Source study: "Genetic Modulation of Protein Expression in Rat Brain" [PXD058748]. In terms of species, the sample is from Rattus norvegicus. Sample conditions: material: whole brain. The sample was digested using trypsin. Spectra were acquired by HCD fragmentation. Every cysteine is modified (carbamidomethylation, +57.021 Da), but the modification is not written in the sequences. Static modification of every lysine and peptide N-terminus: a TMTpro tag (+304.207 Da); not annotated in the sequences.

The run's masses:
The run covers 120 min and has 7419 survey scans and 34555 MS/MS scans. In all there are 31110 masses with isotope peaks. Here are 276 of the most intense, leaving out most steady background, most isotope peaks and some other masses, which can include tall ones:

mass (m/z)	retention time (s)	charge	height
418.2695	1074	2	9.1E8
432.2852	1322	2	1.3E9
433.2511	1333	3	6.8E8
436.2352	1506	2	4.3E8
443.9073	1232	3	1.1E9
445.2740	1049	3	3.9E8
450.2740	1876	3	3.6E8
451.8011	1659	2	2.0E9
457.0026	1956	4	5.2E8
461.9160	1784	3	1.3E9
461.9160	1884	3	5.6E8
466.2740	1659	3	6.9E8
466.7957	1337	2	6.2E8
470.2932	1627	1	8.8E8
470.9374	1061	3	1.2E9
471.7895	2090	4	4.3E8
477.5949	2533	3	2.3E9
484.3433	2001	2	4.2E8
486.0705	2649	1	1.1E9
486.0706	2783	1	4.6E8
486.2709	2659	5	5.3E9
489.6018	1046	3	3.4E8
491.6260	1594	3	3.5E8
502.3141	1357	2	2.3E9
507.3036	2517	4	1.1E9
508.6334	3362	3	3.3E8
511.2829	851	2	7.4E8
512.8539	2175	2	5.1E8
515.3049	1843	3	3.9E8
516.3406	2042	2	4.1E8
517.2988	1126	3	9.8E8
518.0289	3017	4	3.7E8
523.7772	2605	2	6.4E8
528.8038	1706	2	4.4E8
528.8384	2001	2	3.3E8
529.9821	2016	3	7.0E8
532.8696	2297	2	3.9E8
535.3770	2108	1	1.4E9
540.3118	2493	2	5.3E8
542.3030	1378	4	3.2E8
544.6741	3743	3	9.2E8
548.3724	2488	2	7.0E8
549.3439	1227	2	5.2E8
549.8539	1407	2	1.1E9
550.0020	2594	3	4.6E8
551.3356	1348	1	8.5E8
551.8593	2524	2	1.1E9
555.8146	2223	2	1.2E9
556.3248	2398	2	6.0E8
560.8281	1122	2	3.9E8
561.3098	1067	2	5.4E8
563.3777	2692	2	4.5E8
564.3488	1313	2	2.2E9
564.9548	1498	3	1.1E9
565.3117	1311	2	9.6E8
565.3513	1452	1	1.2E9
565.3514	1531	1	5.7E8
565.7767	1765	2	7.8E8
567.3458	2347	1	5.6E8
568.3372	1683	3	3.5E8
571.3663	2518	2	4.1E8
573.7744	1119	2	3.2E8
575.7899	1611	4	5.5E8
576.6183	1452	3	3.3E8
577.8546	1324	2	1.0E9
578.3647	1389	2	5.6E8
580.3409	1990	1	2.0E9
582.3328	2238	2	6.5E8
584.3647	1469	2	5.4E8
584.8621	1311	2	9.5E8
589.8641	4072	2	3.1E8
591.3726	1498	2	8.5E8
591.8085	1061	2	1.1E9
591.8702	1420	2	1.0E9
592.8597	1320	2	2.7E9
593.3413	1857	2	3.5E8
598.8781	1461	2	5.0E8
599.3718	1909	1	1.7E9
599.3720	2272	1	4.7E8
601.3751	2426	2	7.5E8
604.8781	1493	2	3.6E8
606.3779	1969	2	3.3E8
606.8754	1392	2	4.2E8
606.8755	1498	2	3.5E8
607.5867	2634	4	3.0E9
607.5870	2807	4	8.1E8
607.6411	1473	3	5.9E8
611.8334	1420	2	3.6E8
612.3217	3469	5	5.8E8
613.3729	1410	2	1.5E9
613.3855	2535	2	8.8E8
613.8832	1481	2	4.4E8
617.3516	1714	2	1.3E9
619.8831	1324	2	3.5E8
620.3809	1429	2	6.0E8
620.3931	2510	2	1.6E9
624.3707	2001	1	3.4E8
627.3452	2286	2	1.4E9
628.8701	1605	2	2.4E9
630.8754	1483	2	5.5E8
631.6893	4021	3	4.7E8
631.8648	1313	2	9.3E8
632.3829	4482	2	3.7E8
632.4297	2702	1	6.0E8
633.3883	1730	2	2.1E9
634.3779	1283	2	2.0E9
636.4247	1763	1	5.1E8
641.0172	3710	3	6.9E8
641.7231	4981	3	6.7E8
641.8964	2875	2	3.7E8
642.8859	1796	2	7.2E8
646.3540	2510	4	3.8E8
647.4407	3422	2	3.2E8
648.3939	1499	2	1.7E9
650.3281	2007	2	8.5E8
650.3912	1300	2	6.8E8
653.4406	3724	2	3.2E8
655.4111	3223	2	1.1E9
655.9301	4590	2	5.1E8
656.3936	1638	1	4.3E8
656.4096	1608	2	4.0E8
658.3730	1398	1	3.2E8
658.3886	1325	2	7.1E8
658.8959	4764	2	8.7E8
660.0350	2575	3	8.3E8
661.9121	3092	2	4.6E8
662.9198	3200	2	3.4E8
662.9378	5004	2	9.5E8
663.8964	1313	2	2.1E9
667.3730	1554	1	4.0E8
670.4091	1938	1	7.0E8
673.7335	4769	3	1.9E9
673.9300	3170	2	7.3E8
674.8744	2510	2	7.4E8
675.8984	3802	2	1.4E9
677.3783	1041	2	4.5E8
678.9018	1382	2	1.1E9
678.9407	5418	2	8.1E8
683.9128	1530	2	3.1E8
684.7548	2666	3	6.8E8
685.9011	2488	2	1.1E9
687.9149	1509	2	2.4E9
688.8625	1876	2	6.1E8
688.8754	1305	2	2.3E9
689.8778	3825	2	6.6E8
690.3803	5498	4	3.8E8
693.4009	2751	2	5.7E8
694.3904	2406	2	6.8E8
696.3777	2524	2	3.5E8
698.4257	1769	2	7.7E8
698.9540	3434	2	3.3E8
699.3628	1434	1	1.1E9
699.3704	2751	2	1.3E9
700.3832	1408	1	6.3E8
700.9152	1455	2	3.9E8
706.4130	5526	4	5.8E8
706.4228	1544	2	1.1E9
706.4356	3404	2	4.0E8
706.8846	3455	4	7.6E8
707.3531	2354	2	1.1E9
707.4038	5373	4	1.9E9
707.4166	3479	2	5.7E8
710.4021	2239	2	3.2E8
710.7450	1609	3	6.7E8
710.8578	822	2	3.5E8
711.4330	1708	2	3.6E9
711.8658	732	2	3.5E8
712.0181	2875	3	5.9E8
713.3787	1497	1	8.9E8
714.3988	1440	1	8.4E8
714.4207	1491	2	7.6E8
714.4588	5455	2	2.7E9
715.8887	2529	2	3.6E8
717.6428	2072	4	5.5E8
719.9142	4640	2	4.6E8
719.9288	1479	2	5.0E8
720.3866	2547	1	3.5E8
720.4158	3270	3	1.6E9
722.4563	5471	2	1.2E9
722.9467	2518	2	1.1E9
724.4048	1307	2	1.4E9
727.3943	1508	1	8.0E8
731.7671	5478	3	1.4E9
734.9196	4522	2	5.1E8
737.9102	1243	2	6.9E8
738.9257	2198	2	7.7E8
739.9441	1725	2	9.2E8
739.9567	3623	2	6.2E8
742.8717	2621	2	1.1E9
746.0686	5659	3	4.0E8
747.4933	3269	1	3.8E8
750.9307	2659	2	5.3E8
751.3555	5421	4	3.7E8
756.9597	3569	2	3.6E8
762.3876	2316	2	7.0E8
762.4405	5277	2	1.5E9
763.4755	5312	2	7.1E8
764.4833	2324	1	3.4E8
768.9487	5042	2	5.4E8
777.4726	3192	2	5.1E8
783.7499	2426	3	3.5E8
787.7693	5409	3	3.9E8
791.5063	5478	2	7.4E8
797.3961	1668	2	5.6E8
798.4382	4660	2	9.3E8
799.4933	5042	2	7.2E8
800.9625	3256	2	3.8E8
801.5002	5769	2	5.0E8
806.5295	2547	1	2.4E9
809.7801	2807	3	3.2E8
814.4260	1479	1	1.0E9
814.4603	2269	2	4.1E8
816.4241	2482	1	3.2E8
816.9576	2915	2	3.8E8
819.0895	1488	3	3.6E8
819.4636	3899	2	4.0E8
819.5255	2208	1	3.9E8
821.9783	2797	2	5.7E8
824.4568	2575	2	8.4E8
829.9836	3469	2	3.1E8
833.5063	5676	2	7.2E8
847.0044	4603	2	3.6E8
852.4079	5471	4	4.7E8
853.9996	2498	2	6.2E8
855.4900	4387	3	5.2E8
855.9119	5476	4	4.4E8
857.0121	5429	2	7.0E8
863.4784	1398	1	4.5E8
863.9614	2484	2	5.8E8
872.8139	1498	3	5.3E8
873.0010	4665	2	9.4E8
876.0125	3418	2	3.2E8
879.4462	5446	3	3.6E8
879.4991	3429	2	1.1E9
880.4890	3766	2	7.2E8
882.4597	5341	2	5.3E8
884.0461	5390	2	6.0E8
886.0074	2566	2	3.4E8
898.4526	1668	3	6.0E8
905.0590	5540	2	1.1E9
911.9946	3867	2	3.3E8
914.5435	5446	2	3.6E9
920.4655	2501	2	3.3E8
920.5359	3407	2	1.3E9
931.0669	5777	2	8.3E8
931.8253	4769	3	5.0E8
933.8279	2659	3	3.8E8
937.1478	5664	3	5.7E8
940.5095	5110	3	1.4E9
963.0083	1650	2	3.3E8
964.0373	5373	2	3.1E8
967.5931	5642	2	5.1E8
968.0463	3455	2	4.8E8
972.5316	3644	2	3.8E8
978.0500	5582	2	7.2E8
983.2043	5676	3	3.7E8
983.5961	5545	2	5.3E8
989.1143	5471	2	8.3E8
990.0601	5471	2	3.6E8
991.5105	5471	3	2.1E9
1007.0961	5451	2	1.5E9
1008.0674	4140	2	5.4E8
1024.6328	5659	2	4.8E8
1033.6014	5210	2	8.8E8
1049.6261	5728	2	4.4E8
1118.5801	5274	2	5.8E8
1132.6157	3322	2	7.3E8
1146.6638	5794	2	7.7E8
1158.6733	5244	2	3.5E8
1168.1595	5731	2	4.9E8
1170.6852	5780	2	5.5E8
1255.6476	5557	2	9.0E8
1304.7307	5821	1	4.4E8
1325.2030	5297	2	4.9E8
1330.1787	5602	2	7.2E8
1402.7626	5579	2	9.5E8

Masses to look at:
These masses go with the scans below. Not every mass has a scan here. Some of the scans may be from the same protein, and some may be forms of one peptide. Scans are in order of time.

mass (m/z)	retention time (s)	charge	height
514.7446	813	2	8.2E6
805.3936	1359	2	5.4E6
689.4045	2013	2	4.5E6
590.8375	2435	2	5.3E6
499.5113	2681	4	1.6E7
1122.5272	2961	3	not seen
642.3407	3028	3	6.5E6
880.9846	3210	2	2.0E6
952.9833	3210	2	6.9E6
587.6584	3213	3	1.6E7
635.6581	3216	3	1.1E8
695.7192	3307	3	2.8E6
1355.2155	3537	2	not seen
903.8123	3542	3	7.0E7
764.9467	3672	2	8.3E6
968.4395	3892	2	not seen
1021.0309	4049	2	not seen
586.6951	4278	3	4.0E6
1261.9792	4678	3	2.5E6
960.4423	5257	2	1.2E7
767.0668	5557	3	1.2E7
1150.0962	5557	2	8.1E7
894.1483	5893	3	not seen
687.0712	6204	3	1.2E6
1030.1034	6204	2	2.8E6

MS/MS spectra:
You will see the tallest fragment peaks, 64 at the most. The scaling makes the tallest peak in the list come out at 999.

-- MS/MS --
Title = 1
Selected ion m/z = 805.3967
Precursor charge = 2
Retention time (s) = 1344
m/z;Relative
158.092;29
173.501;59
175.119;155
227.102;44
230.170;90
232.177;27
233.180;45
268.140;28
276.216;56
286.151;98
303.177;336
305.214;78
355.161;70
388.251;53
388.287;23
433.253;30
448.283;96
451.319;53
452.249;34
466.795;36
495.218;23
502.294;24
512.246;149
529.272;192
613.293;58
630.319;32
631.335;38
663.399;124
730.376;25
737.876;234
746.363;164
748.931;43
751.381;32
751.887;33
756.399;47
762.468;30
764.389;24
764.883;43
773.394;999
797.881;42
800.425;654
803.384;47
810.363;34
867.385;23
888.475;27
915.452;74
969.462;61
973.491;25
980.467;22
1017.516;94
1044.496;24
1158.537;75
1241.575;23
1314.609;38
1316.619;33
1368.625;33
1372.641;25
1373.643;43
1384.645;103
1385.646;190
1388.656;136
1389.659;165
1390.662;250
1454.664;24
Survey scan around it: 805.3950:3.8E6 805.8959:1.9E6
Candidate peptides:
- M(+15.99)NEDGLTPEQR - very strong
Peak annotations: y1-NH3 = 158.092, y1 = 175.119, y2-NH3 = 286.151, y2 = 303.177, tag ion = 305.214, PEQ internal = 355.161, b1 = 452.249, b2-CH4SO = 502.294, y4-NH3 = 512.246, y4 = 529.272, y5-NH3 = 613.293, y5 = 630.319, b3-CH4SO = 631.335, b4-CH4SO = 746.363, precursor-CH4SO^2 = 773.394, y7 = 800.425, b5-CH4SO = 803.384, b4 = 810.363, b5 = 867.385, y8 = 915.452, b6 = 980.467, b7-CH4SO = 1017.516, y9 = 1044.496, y10 = 1158.537

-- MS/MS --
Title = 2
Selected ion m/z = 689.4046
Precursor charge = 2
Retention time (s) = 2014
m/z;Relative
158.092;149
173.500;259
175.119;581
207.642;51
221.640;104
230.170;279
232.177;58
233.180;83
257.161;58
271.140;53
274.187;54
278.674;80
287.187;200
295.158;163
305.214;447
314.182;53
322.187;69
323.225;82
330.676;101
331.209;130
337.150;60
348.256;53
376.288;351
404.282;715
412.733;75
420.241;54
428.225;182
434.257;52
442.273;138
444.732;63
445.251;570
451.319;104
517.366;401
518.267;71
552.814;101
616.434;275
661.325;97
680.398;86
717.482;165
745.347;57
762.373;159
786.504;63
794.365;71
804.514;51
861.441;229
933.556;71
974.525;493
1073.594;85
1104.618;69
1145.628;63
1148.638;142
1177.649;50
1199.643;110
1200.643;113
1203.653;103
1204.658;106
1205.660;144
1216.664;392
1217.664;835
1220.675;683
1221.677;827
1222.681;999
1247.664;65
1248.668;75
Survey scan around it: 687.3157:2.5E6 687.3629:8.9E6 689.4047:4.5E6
Candidate peptides:
- VIVTSENGVR - very strong
Peak annotations: y1-NH3 = 158.092, y1 = 175.119, y2-NH3 = 257.161, NGV internal = 271.140, y2 = 274.187, tag ion = 305.214, y3-NH3 = 314.182, y3 = 331.209, a1 = 376.288, b1 = 404.282, y4-NH3 = 428.225, y4 = 445.251, b2 = 517.366, b3 = 616.434, y6 = 661.325, precursor-H2O^2 = 680.398, b4 = 717.482, y7-NH3 = 745.347, y7 = 762.373, b5-H2O = 786.504, b5 = 804.514, y8 = 861.441, b6 = 933.556, y9 = 974.525, b8 = 1104.618

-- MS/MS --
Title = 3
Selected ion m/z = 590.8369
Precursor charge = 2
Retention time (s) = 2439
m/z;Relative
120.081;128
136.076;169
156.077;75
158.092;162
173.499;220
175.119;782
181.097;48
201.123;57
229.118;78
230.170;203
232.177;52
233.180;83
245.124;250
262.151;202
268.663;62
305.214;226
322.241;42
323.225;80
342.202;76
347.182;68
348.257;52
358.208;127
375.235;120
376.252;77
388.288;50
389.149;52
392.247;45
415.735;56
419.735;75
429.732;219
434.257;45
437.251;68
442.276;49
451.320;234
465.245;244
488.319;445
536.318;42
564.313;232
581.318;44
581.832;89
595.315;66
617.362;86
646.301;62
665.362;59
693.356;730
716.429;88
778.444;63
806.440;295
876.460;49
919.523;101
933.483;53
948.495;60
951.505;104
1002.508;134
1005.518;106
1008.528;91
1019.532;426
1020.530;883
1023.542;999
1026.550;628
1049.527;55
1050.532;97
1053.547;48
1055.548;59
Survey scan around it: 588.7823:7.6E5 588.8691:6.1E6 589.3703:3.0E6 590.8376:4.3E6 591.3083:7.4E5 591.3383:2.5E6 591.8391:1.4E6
Candidate peptides:
- CVEILSR - strong
- CVELLSR - very weak
Mass alone cannot separate the I and L versions.
Peak annotations, assuming the first: y1-NH3 = 158.092, y1 = 175.119, y2-NH3 = 245.124, y2 = 262.151, tag ion = 305.214, VEI internal = 342.202, y3-NH3 = 358.208, y3 = 375.235, a1 = 437.251, b1 = 465.245, y4 = 488.319, a2 = 536.318, b2 = 564.313, precursor-H2O^2 = 581.832, y5 = 617.362, a3 = 665.362, b3 = 693.356, y6 = 716.429, a4 = 778.444, b4 = 806.440, b5 = 919.523

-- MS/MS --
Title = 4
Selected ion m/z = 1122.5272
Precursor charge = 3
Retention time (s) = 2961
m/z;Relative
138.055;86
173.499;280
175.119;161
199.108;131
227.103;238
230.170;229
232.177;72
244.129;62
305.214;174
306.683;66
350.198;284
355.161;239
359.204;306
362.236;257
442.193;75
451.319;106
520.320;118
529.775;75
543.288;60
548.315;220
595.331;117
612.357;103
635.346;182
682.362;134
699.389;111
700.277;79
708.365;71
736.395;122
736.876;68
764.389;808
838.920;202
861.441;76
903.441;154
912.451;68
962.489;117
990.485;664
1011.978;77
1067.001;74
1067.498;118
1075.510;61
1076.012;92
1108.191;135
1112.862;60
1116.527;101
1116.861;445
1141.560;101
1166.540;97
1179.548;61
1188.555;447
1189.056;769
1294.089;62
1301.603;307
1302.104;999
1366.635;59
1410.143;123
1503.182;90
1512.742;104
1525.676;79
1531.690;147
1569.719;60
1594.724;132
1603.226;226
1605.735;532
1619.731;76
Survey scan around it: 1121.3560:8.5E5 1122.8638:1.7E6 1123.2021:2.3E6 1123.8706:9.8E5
Candidate peptides:
- GWSEPEPEQSEEFGGGTVTQTESPRPSR - very strong
Peak annotations: y1 = 175.119, EP-CO internal = 199.108, EP internal = 227.103, tag ion = 305.214, y5^2 = 306.683, y6^2 = 350.198, PEQ internal = 355.161, y3 = 359.204, b1 = 362.236, PEQS internal = 442.193, a2 = 520.320, b2 = 548.315, y5-NH3 = 595.331, y5 = 612.357, b3 = 635.346, y6-NH3 = 682.362, y6 = 699.389, PEQSEE internal = 700.277, y13^2 = 708.365, a4 = 736.395, y14^2 = 736.876, b4 = 764.389, y16^2 = 838.920, b5 = 861.441, y17^2 = 903.441, y8-NH3 = 912.451, a6 = 962.489, b6 = 990.485, y20-NH3^2 = 1067.001, y20-NH3^2 isotope = 1067.498, y20^2 = 1075.510, y20^2 isotope = 1076.012, precursor-H2O^3 = 1116.527, precursor-NH3^3 = 1116.861, y10-NH3 = 1141.560, y22-H2O^2 = 1179.548, y22^2 = 1188.555, y22^2 isotope = 1189.056, y24^2 = 1301.603, y15-NH3 = 1512.742

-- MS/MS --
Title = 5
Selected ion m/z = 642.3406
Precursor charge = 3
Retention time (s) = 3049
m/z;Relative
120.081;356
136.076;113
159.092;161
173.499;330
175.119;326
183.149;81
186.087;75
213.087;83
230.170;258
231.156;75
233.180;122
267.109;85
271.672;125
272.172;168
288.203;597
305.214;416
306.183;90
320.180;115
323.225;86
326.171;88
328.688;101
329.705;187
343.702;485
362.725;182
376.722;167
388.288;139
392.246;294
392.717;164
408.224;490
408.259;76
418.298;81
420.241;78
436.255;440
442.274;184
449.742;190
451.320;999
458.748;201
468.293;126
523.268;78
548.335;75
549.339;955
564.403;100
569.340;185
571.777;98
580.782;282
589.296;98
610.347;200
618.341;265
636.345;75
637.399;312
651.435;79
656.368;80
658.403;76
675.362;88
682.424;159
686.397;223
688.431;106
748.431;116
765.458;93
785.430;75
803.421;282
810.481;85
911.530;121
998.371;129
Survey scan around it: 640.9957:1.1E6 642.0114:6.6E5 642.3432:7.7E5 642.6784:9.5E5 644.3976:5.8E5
Candidate peptides:
- MLHETEDQWK - very strong
Peak annotations: W immonium = 159.092, HE internal = 267.109, tag ion = 305.214, b3^2 = 343.702, b4^2 = 408.224, a1 = 408.259, b1 = 436.255, b5-H2O^2 = 449.742, y1 = 451.320, b5^2 = 458.748, b6^2 = 523.268, b2 = 549.339, b7-H2O^2 = 571.777, b7^2 = 580.782, y2 = 637.399, a3 = 658.403, b3 = 686.397, y3-NH3 = 748.431, y3 = 765.458

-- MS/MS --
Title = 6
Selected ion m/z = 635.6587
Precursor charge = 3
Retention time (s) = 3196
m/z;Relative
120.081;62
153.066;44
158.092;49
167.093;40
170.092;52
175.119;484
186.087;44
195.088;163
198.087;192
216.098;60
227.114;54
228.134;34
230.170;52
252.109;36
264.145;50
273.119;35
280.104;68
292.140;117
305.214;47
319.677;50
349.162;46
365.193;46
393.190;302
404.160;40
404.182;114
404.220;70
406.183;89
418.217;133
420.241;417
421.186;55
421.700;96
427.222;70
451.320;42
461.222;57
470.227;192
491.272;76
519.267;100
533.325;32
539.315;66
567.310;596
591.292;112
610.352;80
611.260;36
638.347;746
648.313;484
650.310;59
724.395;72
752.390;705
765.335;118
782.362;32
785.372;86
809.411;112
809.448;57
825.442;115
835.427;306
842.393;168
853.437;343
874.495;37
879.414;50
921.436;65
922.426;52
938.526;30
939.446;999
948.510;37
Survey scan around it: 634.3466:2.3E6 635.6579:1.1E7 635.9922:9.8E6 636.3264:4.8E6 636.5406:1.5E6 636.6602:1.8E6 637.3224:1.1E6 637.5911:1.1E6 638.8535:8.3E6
Candidate peptides:
- DFANTIPGHGGIMDR - very strong
Peak annotations: F immonium = 120.081, y1-NH3 = 158.092, GH-CO internal = 167.093, y1 = 175.119, AN internal = 186.087, GH internal = 195.088, NT-H2O internal = 198.087, NT internal = 216.098, GGI internal = 228.134, GHG internal = 252.109, y2-NH3 = 273.119, PGH internal = 292.140, tag ion = 305.214, PGHG internal = 349.162, HGGI internal = 365.193, y7^2 = 393.190, y3-NH3 = 404.160, PGHGG internal = 406.183, b1 = 420.241, y3 = 421.186, y8^2 = 421.700, y9-H2O^2 = 461.222, y9^2 = 470.227, PGHGGI internal = 519.267, a2 = 539.315, b2 = 567.310, y5 = 591.292, a3 = 610.352, b3 = 638.347, y6 = 648.313, a4 = 724.395, b4 = 752.390, y7 = 785.372, a5 = 825.442, b5-H2O = 835.427, y8 = 842.393, b5 = 853.437, y9-H2O = 921.436, y9-NH3 = 922.426, y9 = 939.446, b6-H2O = 948.510

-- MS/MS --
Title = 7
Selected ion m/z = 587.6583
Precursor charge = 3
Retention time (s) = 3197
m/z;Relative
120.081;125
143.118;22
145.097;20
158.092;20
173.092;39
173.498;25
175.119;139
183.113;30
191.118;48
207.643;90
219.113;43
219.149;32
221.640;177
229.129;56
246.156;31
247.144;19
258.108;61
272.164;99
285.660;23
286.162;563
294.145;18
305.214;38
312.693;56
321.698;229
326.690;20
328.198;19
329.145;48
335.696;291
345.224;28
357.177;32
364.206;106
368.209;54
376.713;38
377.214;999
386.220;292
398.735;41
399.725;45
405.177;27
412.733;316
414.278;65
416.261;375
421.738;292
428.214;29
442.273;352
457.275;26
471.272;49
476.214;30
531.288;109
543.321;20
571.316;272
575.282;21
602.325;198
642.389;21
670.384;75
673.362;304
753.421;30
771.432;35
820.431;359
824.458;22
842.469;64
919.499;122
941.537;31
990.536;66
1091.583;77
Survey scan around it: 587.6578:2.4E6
Candidate peptides:
- HEVTAVFAADAVAR - very strong
Peak annotations: F immonium = 120.081, TA-CO internal = 145.097, y1-NH3 = 158.092, TA internal = 173.092, y1 = 175.119, FA-CO internal = 191.118, FA internal = 219.113, VF-CO internal = 219.149, b1^2 = 221.640, y2-NH3 = 229.129, y2 = 246.156, VF internal = 247.144, AAD internal = 258.108, b2^2 = 286.162, tag ion = 305.214, b3-H2O^2 = 326.690, y3-NH3 = 328.198, AADA internal = 329.145, b3^2 = 335.696, y3 = 345.224, ADAV internal = 357.177, b4-H2O^2 = 377.214, b4^2 = 386.220, FAAD internal = 405.177, b5-H2O^2 = 412.733, a1 = 414.278, y4 = 416.261, b5^2 = 421.738, b1 = 442.273, b6^2 = 471.272, y5 = 531.288, a2 = 543.321, b2 = 571.316, y6 = 602.325, a3 = 642.389, b3 = 670.384, y7 = 673.362, b4-H2O = 753.421, b4 = 771.432, y8 = 820.431, b5-H2O = 824.458, b5 = 842.469, y9 = 919.499, b6 = 941.537, y10 = 990.536, y11 = 1091.583

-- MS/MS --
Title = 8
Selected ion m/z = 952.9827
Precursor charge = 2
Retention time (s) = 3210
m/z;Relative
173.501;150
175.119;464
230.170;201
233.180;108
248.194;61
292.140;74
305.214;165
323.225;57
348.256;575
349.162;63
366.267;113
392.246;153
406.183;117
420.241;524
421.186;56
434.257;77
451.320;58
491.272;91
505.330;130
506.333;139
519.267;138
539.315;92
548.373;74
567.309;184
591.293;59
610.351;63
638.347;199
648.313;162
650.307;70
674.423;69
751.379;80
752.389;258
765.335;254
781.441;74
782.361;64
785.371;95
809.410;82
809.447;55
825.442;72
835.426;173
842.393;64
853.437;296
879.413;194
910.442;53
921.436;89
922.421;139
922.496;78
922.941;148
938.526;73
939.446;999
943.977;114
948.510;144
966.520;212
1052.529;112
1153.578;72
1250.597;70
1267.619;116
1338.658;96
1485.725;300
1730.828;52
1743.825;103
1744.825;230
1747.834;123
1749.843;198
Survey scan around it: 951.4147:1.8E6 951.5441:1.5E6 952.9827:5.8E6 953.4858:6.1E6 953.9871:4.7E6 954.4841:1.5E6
The same neutral mass as scan 6, in a different charge state and at about the same time. Recurring here: that scan's b5, y1, y3, y5, y6, y7, y8 and y9.
Candidate peptides:
- DFANTIPGHGGIMDR - very strong
Peak annotations: y1 = 175.119, PGH internal = 292.140, tag ion = 305.214, PGHG internal = 349.162, a1 = 392.246, PGHGG internal = 406.183, b1 = 420.241, y3 = 421.186, PGHGGI internal = 519.267, a2 = 539.315, b2 = 567.309, y5 = 591.293, a3 = 610.351, b3 = 638.347, y6 = 648.313, b4 = 752.389, y7 = 785.371, a5 = 825.442, b5-H2O = 835.426, y8 = 842.393, b5 = 853.437, y9-H2O = 921.436, y9-NH3 = 922.421, a6 = 938.526, y9 = 939.446, precursor-H2O^2 = 943.977, b6-H2O = 948.510, b6 = 966.520, y10 = 1052.529, y11 = 1153.578, y12-NH3 = 1250.597, y12 = 1267.619, y13 = 1338.658, y14 = 1485.725

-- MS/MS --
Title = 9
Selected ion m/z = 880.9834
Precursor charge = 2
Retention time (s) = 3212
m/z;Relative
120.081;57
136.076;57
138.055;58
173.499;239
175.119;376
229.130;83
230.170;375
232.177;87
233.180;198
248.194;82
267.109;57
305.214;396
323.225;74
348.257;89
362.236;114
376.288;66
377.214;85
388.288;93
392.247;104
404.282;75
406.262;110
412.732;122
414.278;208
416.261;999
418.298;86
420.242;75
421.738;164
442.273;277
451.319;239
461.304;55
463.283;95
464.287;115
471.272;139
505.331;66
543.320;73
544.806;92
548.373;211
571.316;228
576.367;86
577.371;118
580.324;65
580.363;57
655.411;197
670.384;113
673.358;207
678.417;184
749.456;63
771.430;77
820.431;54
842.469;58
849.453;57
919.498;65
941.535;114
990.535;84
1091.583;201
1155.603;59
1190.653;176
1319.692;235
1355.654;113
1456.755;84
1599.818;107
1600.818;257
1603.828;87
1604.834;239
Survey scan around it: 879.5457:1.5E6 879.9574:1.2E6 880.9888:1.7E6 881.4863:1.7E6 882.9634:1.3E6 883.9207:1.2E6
Same neutral mass as scan 7, in a different charge state and at about the same time. Recurring here: scan 7's b6, y1, y4, y7, y8, y9, y10 and y11.
Candidate peptides:
- HEVTAVFAADAVAR - very strong
Peak annotations: F immonium = 120.081, y1 = 175.119, y2-NH3 = 229.130, tag ion = 305.214, a1 = 414.278, y4 = 416.261, b1 = 442.273, a2 = 543.320, b7^2 = 544.806, b2 = 571.316, b8^2 = 580.324, b3 = 670.384, y7 = 673.358, b4 = 771.430, y8 = 820.431, b5 = 842.469, y9 = 919.498, b6 = 941.535, y10 = 990.535, y11 = 1091.583, y12 = 1190.653, y13 = 1319.692

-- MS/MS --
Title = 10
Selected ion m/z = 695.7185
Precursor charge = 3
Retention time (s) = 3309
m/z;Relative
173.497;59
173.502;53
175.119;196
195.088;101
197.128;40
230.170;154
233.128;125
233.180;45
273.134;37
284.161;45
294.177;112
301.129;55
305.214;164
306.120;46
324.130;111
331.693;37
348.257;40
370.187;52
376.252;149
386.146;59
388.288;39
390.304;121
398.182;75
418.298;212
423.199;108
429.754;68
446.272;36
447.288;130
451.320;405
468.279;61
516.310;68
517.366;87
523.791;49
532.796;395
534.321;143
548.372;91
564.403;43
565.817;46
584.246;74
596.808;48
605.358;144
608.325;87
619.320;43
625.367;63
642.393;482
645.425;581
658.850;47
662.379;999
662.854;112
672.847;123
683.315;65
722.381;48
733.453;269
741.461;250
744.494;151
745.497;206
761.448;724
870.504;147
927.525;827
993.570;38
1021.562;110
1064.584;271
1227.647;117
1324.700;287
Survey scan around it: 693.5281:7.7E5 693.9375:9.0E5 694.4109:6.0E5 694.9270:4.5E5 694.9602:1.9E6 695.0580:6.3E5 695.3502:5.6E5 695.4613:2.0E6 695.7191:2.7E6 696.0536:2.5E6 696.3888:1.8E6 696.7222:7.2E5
Candidate peptides:
- AASAGVPYHGEVPVSLAR - very strong
Peak annotations: y1 = 175.119, HG internal = 195.088, VP internal = 197.128, YH-CO internal = 273.134, PVS internal = 284.161, YH internal = 301.129, tag ion = 305.214, HGE-H2O internal = 306.120, HGE internal = 324.130, a1 = 348.257, b1 = 376.252, PYH internal = 398.182, HGEV internal = 423.199, y4 = 446.272, b2 = 447.288, PVSLA internal = 468.279, b3-H2O = 516.310, y10-H2O^2 = 523.791, y10^2 = 532.796, b3 = 534.321, PYHGE internal = 584.246, b4 = 605.358, b10^2 = 608.325, y6-NH3 = 625.367, y6 = 642.393, b5 = 662.379, y12^2 = 662.854, b11^2 = 672.847, PYHGEV internal = 683.315, b12^2 = 722.381, a6 = 733.453, y7 = 741.461, b6 = 761.448, y8 = 870.504, y9 = 927.525, a8 = 993.570, b8 = 1021.562, y10 = 1064.584, y11 = 1227.647, y12 = 1324.700

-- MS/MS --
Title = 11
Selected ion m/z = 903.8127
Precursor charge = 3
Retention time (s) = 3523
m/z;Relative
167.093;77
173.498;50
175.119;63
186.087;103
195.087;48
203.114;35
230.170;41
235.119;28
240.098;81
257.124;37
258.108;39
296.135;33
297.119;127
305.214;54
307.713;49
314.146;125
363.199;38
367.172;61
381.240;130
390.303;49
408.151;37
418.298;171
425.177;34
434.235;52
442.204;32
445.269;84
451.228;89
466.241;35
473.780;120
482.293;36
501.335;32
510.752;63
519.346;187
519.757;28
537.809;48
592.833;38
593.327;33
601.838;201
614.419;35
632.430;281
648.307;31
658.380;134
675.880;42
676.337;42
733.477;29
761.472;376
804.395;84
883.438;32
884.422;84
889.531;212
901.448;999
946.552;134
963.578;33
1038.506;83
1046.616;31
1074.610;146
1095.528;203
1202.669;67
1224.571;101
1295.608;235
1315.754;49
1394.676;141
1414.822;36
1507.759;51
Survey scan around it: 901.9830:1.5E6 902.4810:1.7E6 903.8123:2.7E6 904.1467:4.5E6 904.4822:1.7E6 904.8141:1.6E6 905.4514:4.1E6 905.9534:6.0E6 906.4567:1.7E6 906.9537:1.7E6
Candidate peptides:
- LTLEQGQQLVAEGHPGANQASTR - very strong
Peak annotations: GH-CO internal = 167.093, y1 = 175.119, QG internal = 186.087, GH internal = 195.087, HP internal = 235.119, EQ-H2O internal = 240.098, QQ internal = 257.124, EQ internal = 258.108, tag ion = 305.214, QGQ internal = 314.146, y3 = 363.199, a1 = 390.303, b1 = 418.298, y4 = 434.235, QGQQ internal = 442.204, y9^2 = 451.228, b2-H2O = 501.335, y10-H2O^2 = 510.752, b2 = 519.346, y10^2 = 519.757, b3-H2O = 614.419, b3 = 632.430, y13^2 = 648.307, y6 = 676.337, a4 = 733.477, b4 = 761.472, y8 = 804.395, y9-H2O = 883.438, y9-NH3 = 884.422, b5 = 889.531, y9 = 901.448, b6 = 946.552, y10 = 1038.506, a7 = 1046.616, b7 = 1074.610, y11 = 1095.528, b8 = 1202.669, y12 = 1224.571, y13 = 1295.608, b9 = 1315.754, y14 = 1394.676, b10 = 1414.822, y15 = 1507.759

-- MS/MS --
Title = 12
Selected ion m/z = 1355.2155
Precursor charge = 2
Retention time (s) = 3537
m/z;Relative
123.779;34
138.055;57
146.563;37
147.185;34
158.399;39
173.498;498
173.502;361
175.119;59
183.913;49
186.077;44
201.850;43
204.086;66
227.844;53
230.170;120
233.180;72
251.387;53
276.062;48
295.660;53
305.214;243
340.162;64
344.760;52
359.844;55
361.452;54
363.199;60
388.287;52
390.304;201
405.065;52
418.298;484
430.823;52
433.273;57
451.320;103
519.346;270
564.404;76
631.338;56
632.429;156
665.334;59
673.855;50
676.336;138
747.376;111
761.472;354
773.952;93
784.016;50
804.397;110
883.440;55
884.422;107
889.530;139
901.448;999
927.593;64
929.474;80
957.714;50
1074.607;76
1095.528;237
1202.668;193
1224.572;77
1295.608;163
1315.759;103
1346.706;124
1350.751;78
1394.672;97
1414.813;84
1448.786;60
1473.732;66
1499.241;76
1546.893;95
The same neutral mass as scan 11, in a different charge state and at about the same time. The peaks in common include that scan's y3, y6, y8, y9, y11, y12, y13 and y14.
Candidate peptides:
- LTLEQGQQLVAEGHPGANQASTR - very strong
Peak annotations: y1 = 175.119, tag ion = 305.214, PGAN internal = 340.162, y3 = 363.199, a1 = 390.304, b1 = 418.298, b2 = 519.346, b3 = 632.429, y6 = 676.336, y7 = 747.376, b4 = 761.472, y8 = 804.397, y9-H2O = 883.440, y9-NH3 = 884.422, b5 = 889.530, y9 = 901.448, b7 = 1074.607, y11 = 1095.528, b8 = 1202.668, y12 = 1224.572, y13 = 1295.608, b9 = 1315.759, precursor-NH3^2 = 1346.706, y14 = 1394.672, b10 = 1414.813

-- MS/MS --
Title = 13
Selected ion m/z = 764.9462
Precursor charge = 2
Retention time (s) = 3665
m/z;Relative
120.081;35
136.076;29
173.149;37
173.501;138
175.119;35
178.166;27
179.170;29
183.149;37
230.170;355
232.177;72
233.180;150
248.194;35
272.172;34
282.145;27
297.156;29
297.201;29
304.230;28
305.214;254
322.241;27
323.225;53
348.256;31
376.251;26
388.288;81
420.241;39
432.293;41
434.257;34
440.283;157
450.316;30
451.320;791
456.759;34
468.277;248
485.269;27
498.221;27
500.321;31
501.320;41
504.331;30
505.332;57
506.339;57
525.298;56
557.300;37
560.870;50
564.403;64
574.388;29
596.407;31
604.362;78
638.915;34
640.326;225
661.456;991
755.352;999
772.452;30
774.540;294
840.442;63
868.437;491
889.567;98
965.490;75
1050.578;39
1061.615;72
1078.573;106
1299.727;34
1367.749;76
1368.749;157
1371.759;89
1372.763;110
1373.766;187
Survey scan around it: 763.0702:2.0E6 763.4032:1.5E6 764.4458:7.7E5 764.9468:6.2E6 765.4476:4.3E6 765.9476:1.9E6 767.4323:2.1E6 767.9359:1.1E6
Candidate peptides:
- YGDDLPIK - very strong
Peak annotations: Y immonium = 136.076, tag ion = 305.214, a1 = 440.283, y1 = 451.320, b1 = 468.277, b2 = 525.298, y2 = 564.403, b3 = 640.326, y3 = 661.456, b4 = 755.352, y4 = 774.540, a5 = 840.442, b5 = 868.437, y5 = 889.567, b6 = 965.490, a7 = 1050.578, y7 = 1061.615, b7 = 1078.573

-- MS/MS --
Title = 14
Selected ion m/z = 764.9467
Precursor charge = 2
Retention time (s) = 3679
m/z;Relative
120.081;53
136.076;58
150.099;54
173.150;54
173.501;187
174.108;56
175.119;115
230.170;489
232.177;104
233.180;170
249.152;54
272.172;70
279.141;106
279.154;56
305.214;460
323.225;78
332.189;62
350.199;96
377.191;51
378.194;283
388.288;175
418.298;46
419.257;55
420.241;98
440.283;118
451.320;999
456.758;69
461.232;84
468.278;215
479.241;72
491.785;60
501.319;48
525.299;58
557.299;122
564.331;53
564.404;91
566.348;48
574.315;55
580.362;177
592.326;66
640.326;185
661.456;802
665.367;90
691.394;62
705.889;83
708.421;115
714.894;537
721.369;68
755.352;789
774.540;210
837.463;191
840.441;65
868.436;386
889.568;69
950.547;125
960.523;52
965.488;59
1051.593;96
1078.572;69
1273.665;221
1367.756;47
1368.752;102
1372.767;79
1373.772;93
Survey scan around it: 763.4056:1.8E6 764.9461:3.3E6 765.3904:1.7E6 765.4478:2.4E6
The same precursor as scan 13 and at about the same time. Recurring here: that scan's b5, b6, b7, y1, y2, y3, y4 and y5.
Candidate peptides:
- YGDDLPIK - very strong
Peak annotations: Y immonium = 136.076, tag ion = 305.214, a1 = 440.283, y1 = 451.320, b1 = 468.278, b2 = 525.299, y2 = 564.404, b3 = 640.326, y3 = 661.456, b4 = 755.352, y4 = 774.540, a5 = 840.441, b5 = 868.436, y5 = 889.568, b6 = 965.488, b7 = 1078.572

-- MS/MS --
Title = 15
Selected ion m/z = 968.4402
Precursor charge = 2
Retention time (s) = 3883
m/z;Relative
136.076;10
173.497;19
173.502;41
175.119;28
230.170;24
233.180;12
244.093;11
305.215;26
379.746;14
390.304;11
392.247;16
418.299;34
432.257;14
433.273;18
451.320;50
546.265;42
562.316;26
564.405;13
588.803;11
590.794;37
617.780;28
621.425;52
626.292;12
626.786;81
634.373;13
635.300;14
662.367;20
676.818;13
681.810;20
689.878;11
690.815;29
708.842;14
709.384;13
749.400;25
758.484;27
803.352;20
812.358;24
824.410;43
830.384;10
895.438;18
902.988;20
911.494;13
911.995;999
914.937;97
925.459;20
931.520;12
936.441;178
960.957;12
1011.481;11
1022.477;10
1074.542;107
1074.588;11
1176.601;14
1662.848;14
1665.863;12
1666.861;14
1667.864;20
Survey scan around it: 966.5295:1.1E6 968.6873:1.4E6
Candidate peptides:
- LEDFM(+15.99)STMDANGER - moderate
- LEDFMSTM(+15.99)DANGER - very weak
These differ only in where the modification sits.
Peak annotations, assuming the first: y1 = 175.119, tag ion = 305.215, a1 = 390.304, b1 = 418.299, y5 = 546.265, a3 = 634.373, b3 = 662.367, precursor-CH4SO^2 = 936.441

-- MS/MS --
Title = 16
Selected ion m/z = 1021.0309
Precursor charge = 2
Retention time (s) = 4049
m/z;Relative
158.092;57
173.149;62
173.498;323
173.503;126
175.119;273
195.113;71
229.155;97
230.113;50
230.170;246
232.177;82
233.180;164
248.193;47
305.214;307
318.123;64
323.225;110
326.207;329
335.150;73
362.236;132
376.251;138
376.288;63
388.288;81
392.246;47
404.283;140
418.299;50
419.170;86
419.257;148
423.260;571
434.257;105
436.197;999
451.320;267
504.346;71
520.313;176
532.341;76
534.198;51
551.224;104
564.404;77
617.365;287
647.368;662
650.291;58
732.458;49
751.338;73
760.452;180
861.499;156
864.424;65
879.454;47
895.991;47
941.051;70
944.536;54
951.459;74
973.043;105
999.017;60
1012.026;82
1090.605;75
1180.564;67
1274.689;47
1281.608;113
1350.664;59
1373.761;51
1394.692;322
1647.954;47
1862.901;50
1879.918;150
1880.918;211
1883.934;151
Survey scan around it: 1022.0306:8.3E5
Candidate peptides:
- GGLDLTTQSLTVDTCR - very strong
Peak annotations: y1-NH3 = 158.092, y1 = 175.119, TQ internal = 230.113, tag ion = 305.214, y2-NH3 = 318.123, y2 = 335.150, b1 = 362.236, y3-NH3 = 419.170, b2 = 419.257, y3 = 436.197, a3 = 504.346, b3 = 532.341, y4-NH3 = 534.198, y4 = 551.224, b4 = 647.368, y5 = 650.291, a5 = 732.458, y6 = 751.338, b5 = 760.452, b6 = 861.499, y7 = 864.424, b7-H2O = 944.536, y8 = 951.459, precursor-H2O^2 = 1012.026, b8 = 1090.605, y10 = 1180.564, y11 = 1281.608, b11-H2O = 1373.761, y12 = 1394.692

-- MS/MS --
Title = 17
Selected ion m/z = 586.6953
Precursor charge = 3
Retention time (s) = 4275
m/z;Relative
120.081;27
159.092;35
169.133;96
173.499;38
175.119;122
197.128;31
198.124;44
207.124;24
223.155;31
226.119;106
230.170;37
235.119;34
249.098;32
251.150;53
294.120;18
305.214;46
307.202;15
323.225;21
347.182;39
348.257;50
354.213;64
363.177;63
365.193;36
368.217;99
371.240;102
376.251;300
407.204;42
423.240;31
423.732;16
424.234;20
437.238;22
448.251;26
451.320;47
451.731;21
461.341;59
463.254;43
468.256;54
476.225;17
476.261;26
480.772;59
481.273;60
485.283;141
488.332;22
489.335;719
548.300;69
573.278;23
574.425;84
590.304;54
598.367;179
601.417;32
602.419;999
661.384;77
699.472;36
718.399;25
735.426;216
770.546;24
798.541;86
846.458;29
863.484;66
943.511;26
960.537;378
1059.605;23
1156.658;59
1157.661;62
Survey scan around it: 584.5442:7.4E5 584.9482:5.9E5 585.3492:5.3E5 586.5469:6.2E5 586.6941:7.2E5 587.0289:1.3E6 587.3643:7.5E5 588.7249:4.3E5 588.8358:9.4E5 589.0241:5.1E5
Candidate peptides:
- ALLPVPQHLNPVR - very strong
Peak annotations: PV-CO internal = 169.133, y1 = 175.119, PV internal = 197.128, PQ-CO internal = 198.124, HL-CO internal = 223.155, PQ internal = 226.119, HL internal = 251.150, tag ion = 305.214, a1 = 348.257, y3-NH3 = 354.213, PQH internal = 363.177, HLN internal = 365.193, y6^2 = 368.217, y3 = 371.240, b1 = 376.251, y7-NH3^2 = 423.732, a2 = 461.341, y4-NH3 = 468.256, PQHL internal = 476.261, y8^2 = 480.772, y8^2 isotope = 481.273, y4 = 485.283, b2 = 489.335, a3 = 574.425, PQHLN internal = 590.304, y5 = 598.367, b3 = 602.419, b4 = 699.472, y6-NH3 = 718.399, y6 = 735.426, a5 = 770.546, b5 = 798.541, y7-NH3 = 846.458, y7 = 863.484, y8-NH3 = 943.511, y8 = 960.537, y9 = 1059.605, y10 = 1156.658, y10 isotope = 1157.661

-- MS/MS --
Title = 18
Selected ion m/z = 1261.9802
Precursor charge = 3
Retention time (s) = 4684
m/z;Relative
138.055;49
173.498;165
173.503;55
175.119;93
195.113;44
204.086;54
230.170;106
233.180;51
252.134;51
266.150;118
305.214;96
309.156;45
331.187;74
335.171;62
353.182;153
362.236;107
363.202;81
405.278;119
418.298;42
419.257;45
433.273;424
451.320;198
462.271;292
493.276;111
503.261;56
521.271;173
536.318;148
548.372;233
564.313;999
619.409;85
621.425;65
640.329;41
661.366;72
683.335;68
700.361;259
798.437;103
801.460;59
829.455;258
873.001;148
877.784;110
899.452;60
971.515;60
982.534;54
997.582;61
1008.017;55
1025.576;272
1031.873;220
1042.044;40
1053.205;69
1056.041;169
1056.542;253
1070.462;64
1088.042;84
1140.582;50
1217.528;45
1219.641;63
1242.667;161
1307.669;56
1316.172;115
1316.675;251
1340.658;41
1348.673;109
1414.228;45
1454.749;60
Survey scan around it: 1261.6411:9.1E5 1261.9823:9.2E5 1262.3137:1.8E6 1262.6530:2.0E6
Candidate peptides:
- GAMPPAPVPPGTPAPPGPAAM(+15.99)M(+15.99)PDGTLGLTPPTTER - strong
Peak annotations: y1 = 175.119, PPG internal = 252.134, PPA internal = 266.150, tag ion = 305.214, PPGT internal = 353.182, b1 = 362.236, PPAP internal = 363.202, a2 = 405.278, b2 = 433.273, PPAPV internal = 462.271, PPGTPA internal = 521.271, a3 = 536.318, b3 = 564.313, b4 = 661.366, y6-NH3 = 683.335, y6 = 700.361, a6 = 801.460, b6 = 829.455, y9 = 971.515, a8 = 997.582, b8 = 1025.576, y12 = 1242.667, y13-NH3 = 1340.658, y14 = 1454.749

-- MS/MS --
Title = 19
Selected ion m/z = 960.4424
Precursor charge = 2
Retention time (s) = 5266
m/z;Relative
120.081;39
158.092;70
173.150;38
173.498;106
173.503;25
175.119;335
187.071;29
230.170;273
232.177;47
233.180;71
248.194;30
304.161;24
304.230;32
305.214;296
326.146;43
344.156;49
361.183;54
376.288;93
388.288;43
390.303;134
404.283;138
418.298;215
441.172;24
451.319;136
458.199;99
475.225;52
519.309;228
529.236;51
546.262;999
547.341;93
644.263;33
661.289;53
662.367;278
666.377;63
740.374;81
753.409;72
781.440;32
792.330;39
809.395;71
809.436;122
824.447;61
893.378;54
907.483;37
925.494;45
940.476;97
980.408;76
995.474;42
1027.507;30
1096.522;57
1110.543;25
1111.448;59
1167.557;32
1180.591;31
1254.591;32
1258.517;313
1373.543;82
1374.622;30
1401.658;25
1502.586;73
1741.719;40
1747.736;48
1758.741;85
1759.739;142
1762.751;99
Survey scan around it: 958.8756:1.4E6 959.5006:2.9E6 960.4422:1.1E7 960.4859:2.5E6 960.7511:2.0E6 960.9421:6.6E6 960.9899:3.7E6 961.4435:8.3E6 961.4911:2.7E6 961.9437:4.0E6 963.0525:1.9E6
Candidate peptides:
- LEDFMSTMDANGER - very strong
Peak annotations: F immonium = 120.081, y1-NH3 = 158.092, y1 = 175.119, DA internal = 187.071, y2 = 304.161, tag ion = 305.214, y3-NH3 = 344.156, y3 = 361.183, a1 = 390.303, b1 = 418.298, y4-NH3 = 458.199, y4 = 475.225, y5-NH3 = 529.236, y5 = 546.262, b2 = 547.341, y6-NH3 = 644.263, y6 = 661.289, b3 = 662.367, a4 = 781.440, y7 = 792.330, b4 = 809.436, y8 = 893.378, b5 = 940.476, y9 = 980.408, b6 = 1027.507, b7-H2O = 1110.543, y10 = 1111.448, y11 = 1258.517, y12 = 1373.543, b9 = 1374.622, y13 = 1502.586

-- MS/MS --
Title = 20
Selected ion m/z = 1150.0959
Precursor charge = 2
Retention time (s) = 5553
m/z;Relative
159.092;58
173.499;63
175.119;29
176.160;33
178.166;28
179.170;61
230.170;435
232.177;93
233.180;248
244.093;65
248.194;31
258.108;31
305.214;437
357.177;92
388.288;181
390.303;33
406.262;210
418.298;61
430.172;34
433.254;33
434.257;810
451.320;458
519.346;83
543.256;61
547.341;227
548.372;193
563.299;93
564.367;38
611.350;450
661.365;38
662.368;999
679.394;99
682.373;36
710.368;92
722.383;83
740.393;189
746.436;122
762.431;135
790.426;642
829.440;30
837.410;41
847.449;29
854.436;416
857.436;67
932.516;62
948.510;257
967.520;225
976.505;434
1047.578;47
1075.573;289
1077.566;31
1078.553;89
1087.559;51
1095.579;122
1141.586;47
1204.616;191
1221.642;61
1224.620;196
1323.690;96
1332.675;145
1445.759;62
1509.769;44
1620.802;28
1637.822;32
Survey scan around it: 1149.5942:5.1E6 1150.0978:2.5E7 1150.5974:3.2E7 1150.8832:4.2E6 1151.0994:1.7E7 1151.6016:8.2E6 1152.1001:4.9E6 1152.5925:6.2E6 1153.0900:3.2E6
Candidate peptides:
- ELDQWVEQLNECK - very strong
Peak annotations: W immonium = 159.092, DQ internal = 244.093, EQ internal = 258.108, tag ion = 305.214, LDQ internal = 357.177, a1 = 406.262, DQW internal = 430.172, b1 = 434.257, y1 = 451.320, a2 = 519.346, LDQW internal = 543.256, b2 = 547.341, y2 = 611.350, b3 = 662.368, y3-H2O = 722.383, y3 = 740.393, a4 = 762.431, b4 = 790.426, y4-NH3 = 837.410, y4 = 854.436, a5 = 948.510, y5 = 967.520, b5 = 976.505, a6 = 1047.578, b6 = 1075.573, y6-H2O = 1077.566, y6-NH3 = 1078.553, y6 = 1095.579, precursor-NH3^2 = 1141.586, b7 = 1204.616, y7 = 1224.620, y8 = 1323.690, b8 = 1332.675, b9 = 1445.759, y9 = 1509.769, y10-NH3 = 1620.802, y10 = 1637.822

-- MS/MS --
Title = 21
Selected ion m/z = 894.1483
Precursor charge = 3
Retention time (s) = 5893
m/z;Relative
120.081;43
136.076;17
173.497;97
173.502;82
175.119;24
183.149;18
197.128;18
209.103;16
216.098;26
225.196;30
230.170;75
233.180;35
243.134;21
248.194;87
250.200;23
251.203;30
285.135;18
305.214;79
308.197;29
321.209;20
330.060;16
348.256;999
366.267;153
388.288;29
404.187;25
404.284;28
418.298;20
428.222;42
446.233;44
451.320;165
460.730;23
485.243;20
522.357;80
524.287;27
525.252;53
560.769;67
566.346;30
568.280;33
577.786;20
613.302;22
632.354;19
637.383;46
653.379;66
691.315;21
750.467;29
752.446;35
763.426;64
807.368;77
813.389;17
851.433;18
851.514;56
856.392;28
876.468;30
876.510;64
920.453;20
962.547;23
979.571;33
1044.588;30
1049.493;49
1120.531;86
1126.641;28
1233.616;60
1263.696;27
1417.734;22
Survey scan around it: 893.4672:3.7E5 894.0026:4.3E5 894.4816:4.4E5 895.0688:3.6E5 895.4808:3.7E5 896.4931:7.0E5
Candidate peptides:
- EEEDLEALIAHFQTLDAK - very strong
Peak annotations: F immonium = 120.081, tag ion = 305.214, y1 = 451.320, y2 = 522.357, y8^2 = 632.354, y3 = 637.383, y4 = 750.467, b4 = 807.368, b12^2 = 851.433, y5 = 851.514, b5 = 920.453, y6-NH3 = 962.547, y6 = 979.571, b6 = 1049.493, b7 = 1120.531, y7 = 1126.641, b8 = 1233.616, y8 = 1263.696, b10 = 1417.734

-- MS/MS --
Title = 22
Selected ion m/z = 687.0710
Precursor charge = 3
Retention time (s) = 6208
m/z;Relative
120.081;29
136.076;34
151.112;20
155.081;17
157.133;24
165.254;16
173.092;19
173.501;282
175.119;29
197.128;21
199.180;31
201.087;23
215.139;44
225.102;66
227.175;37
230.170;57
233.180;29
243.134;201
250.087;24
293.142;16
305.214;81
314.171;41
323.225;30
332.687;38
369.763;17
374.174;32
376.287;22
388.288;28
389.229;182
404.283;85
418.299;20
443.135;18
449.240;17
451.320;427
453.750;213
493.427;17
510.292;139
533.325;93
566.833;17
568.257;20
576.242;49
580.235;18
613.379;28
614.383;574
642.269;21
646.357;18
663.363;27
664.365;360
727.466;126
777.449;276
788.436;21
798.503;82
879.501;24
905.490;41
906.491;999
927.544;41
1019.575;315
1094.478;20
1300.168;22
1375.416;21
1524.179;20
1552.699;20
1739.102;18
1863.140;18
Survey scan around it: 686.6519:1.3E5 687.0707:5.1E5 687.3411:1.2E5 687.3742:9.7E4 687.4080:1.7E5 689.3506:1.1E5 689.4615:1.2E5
Candidate peptides:
- VEMLEIIEAIYK - very strong
Peak annotations: Y immonium = 136.076, EA-CO internal = 173.092, II-CO internal = 199.180, EA internal = 201.087, LE-CO internal = 215.139, II internal = 227.175, LE internal = 243.134, tag ion = 305.214, IEA internal = 314.171, EML internal = 374.174, a1 = 376.287, b1 = 404.283, y1 = 451.320, b2 = 533.325, y2 = 614.383, b3-H2O = 646.357, b3 = 664.365, y3 = 727.466, b4 = 777.449, y4 = 798.503, b5 = 906.491, y5 = 927.544, b6 = 1019.575

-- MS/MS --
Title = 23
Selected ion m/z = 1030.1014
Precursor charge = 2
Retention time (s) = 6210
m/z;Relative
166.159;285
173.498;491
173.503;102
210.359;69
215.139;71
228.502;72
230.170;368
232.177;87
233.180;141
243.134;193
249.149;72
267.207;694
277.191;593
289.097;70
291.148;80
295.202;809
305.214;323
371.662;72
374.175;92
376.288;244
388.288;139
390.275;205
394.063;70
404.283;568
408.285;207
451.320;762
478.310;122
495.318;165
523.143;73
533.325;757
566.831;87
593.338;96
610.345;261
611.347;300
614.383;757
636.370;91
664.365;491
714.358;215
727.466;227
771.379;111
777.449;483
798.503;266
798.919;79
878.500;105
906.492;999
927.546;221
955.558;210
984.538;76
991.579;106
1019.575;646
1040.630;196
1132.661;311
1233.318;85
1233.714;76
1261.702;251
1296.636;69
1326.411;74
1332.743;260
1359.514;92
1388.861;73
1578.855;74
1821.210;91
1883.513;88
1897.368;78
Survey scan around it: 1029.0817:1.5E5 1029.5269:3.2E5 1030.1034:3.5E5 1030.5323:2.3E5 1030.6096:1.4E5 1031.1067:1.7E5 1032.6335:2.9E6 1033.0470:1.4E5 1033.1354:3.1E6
The same neutral mass as scan 22, at another charge and at about the same time. Recurring here: that scan's b4, b5, b6, y1, y2, y3, y4 and y5.
Candidate peptides:
- VEMLEIIEAIYK - very strong
Peak annotations: LE-CO internal = 215.139, LE internal = 243.134, tag ion = 305.214, EML internal = 374.175, a1 = 376.288, b1 = 404.283, y1 = 451.320, b2 = 533.325, y2 = 614.383, a3 = 636.370, b3 = 664.365, y3 = 727.466, b4 = 777.449, y4 = 798.503, a5 = 878.500, b5 = 906.492, y5 = 927.546, a6 = 991.579, b6 = 1019.575, y6 = 1040.630, b7 = 1132.661, a8 = 1233.714, b8 = 1261.702, b9 = 1332.743

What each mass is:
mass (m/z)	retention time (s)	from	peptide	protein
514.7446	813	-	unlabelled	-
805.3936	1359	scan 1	M(+15.99)NEDGLTPEQR	Vsnl1
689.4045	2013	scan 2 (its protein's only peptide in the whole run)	VIVTSENGVR	Ttll12 (rests on one peptide)
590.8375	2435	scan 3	CVEILSR	Ilvbl
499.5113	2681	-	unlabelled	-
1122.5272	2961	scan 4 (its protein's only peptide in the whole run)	GWSEPEPEQSEEFGGGTVTQTESPRPSR	Lima1 (rests on one peptide)
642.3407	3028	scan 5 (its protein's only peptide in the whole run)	MLHETEDQWK	Cd48 (rests on one peptide)
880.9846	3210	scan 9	HEVTAVFAADAVAR	Ilvbl
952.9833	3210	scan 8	DFANTIPGHGGIMDR	Cds2 (or a close relative)
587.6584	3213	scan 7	HEVTAVFAADAVAR	Ilvbl
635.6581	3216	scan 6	DFANTIPGHGGIMDR	Cds2 (or a close relative)
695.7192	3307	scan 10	AASAGVPYHGEVPVSLAR	Sptbn2
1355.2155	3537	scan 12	LTLEQGQQLVAEGHPGANQASTR	Sptbn2
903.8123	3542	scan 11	LTLEQGQQLVAEGHPGANQASTR	Sptbn2
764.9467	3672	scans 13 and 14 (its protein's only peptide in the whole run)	YGDDLPIK	Exd2 (rests on one peptide)
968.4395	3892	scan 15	LEDFM(+15.99)STMDANGER (site uncertain)	Sptbn2
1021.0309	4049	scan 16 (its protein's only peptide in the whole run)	GGLDLTTQSLTVDTCR	Lrrc45 (rests on one peptide)
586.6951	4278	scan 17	ALLPVPQHLNPVR	Ilvbl
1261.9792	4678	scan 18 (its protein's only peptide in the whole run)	GAMPPAPVPPGTPAPPGPAAM(+15.99)M(+15.99)PDGTLGLTPPTTER	Nono (rests on one peptide)
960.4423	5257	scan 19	LEDFMSTMDANGER	Sptbn2
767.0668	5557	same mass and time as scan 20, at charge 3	ELDQWVEQLNECK	Ppp2cb
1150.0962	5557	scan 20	ELDQWVEQLNECK	Ppp2cb
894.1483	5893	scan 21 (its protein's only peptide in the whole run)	EEEDLEALIAHFQTLDAK	Klhdc4 (rests on one peptide)
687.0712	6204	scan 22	VEMLEIIEAIYK	Vsnl1
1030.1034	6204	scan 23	VEMLEIIEAIYK	Vsnl1

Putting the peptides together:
- Scans 1, 22 and 23: 2 peptides of Visinin-like protein 1 (Vsnl1, P62762). These scans cover residues 119-130 and 140-150 of its 191 residues.
- Scans 3, 7, 9 and 17: 3 peptides of 2-hydroxyacyl-CoA lyase 2 (Ilvbl, A6K931). These scans cover residues 137-150, 316-322 and 477-489 of its 672 residues.
- Scans 10, 11, 12, 15 and 19: 3 peptides of Spectrin beta chain, non-erythrocytic 2 (Sptbn2, Q9QWN8). These scans cover residues 699-721, 1214-1227 and 2263-2280 of its 2388 residues.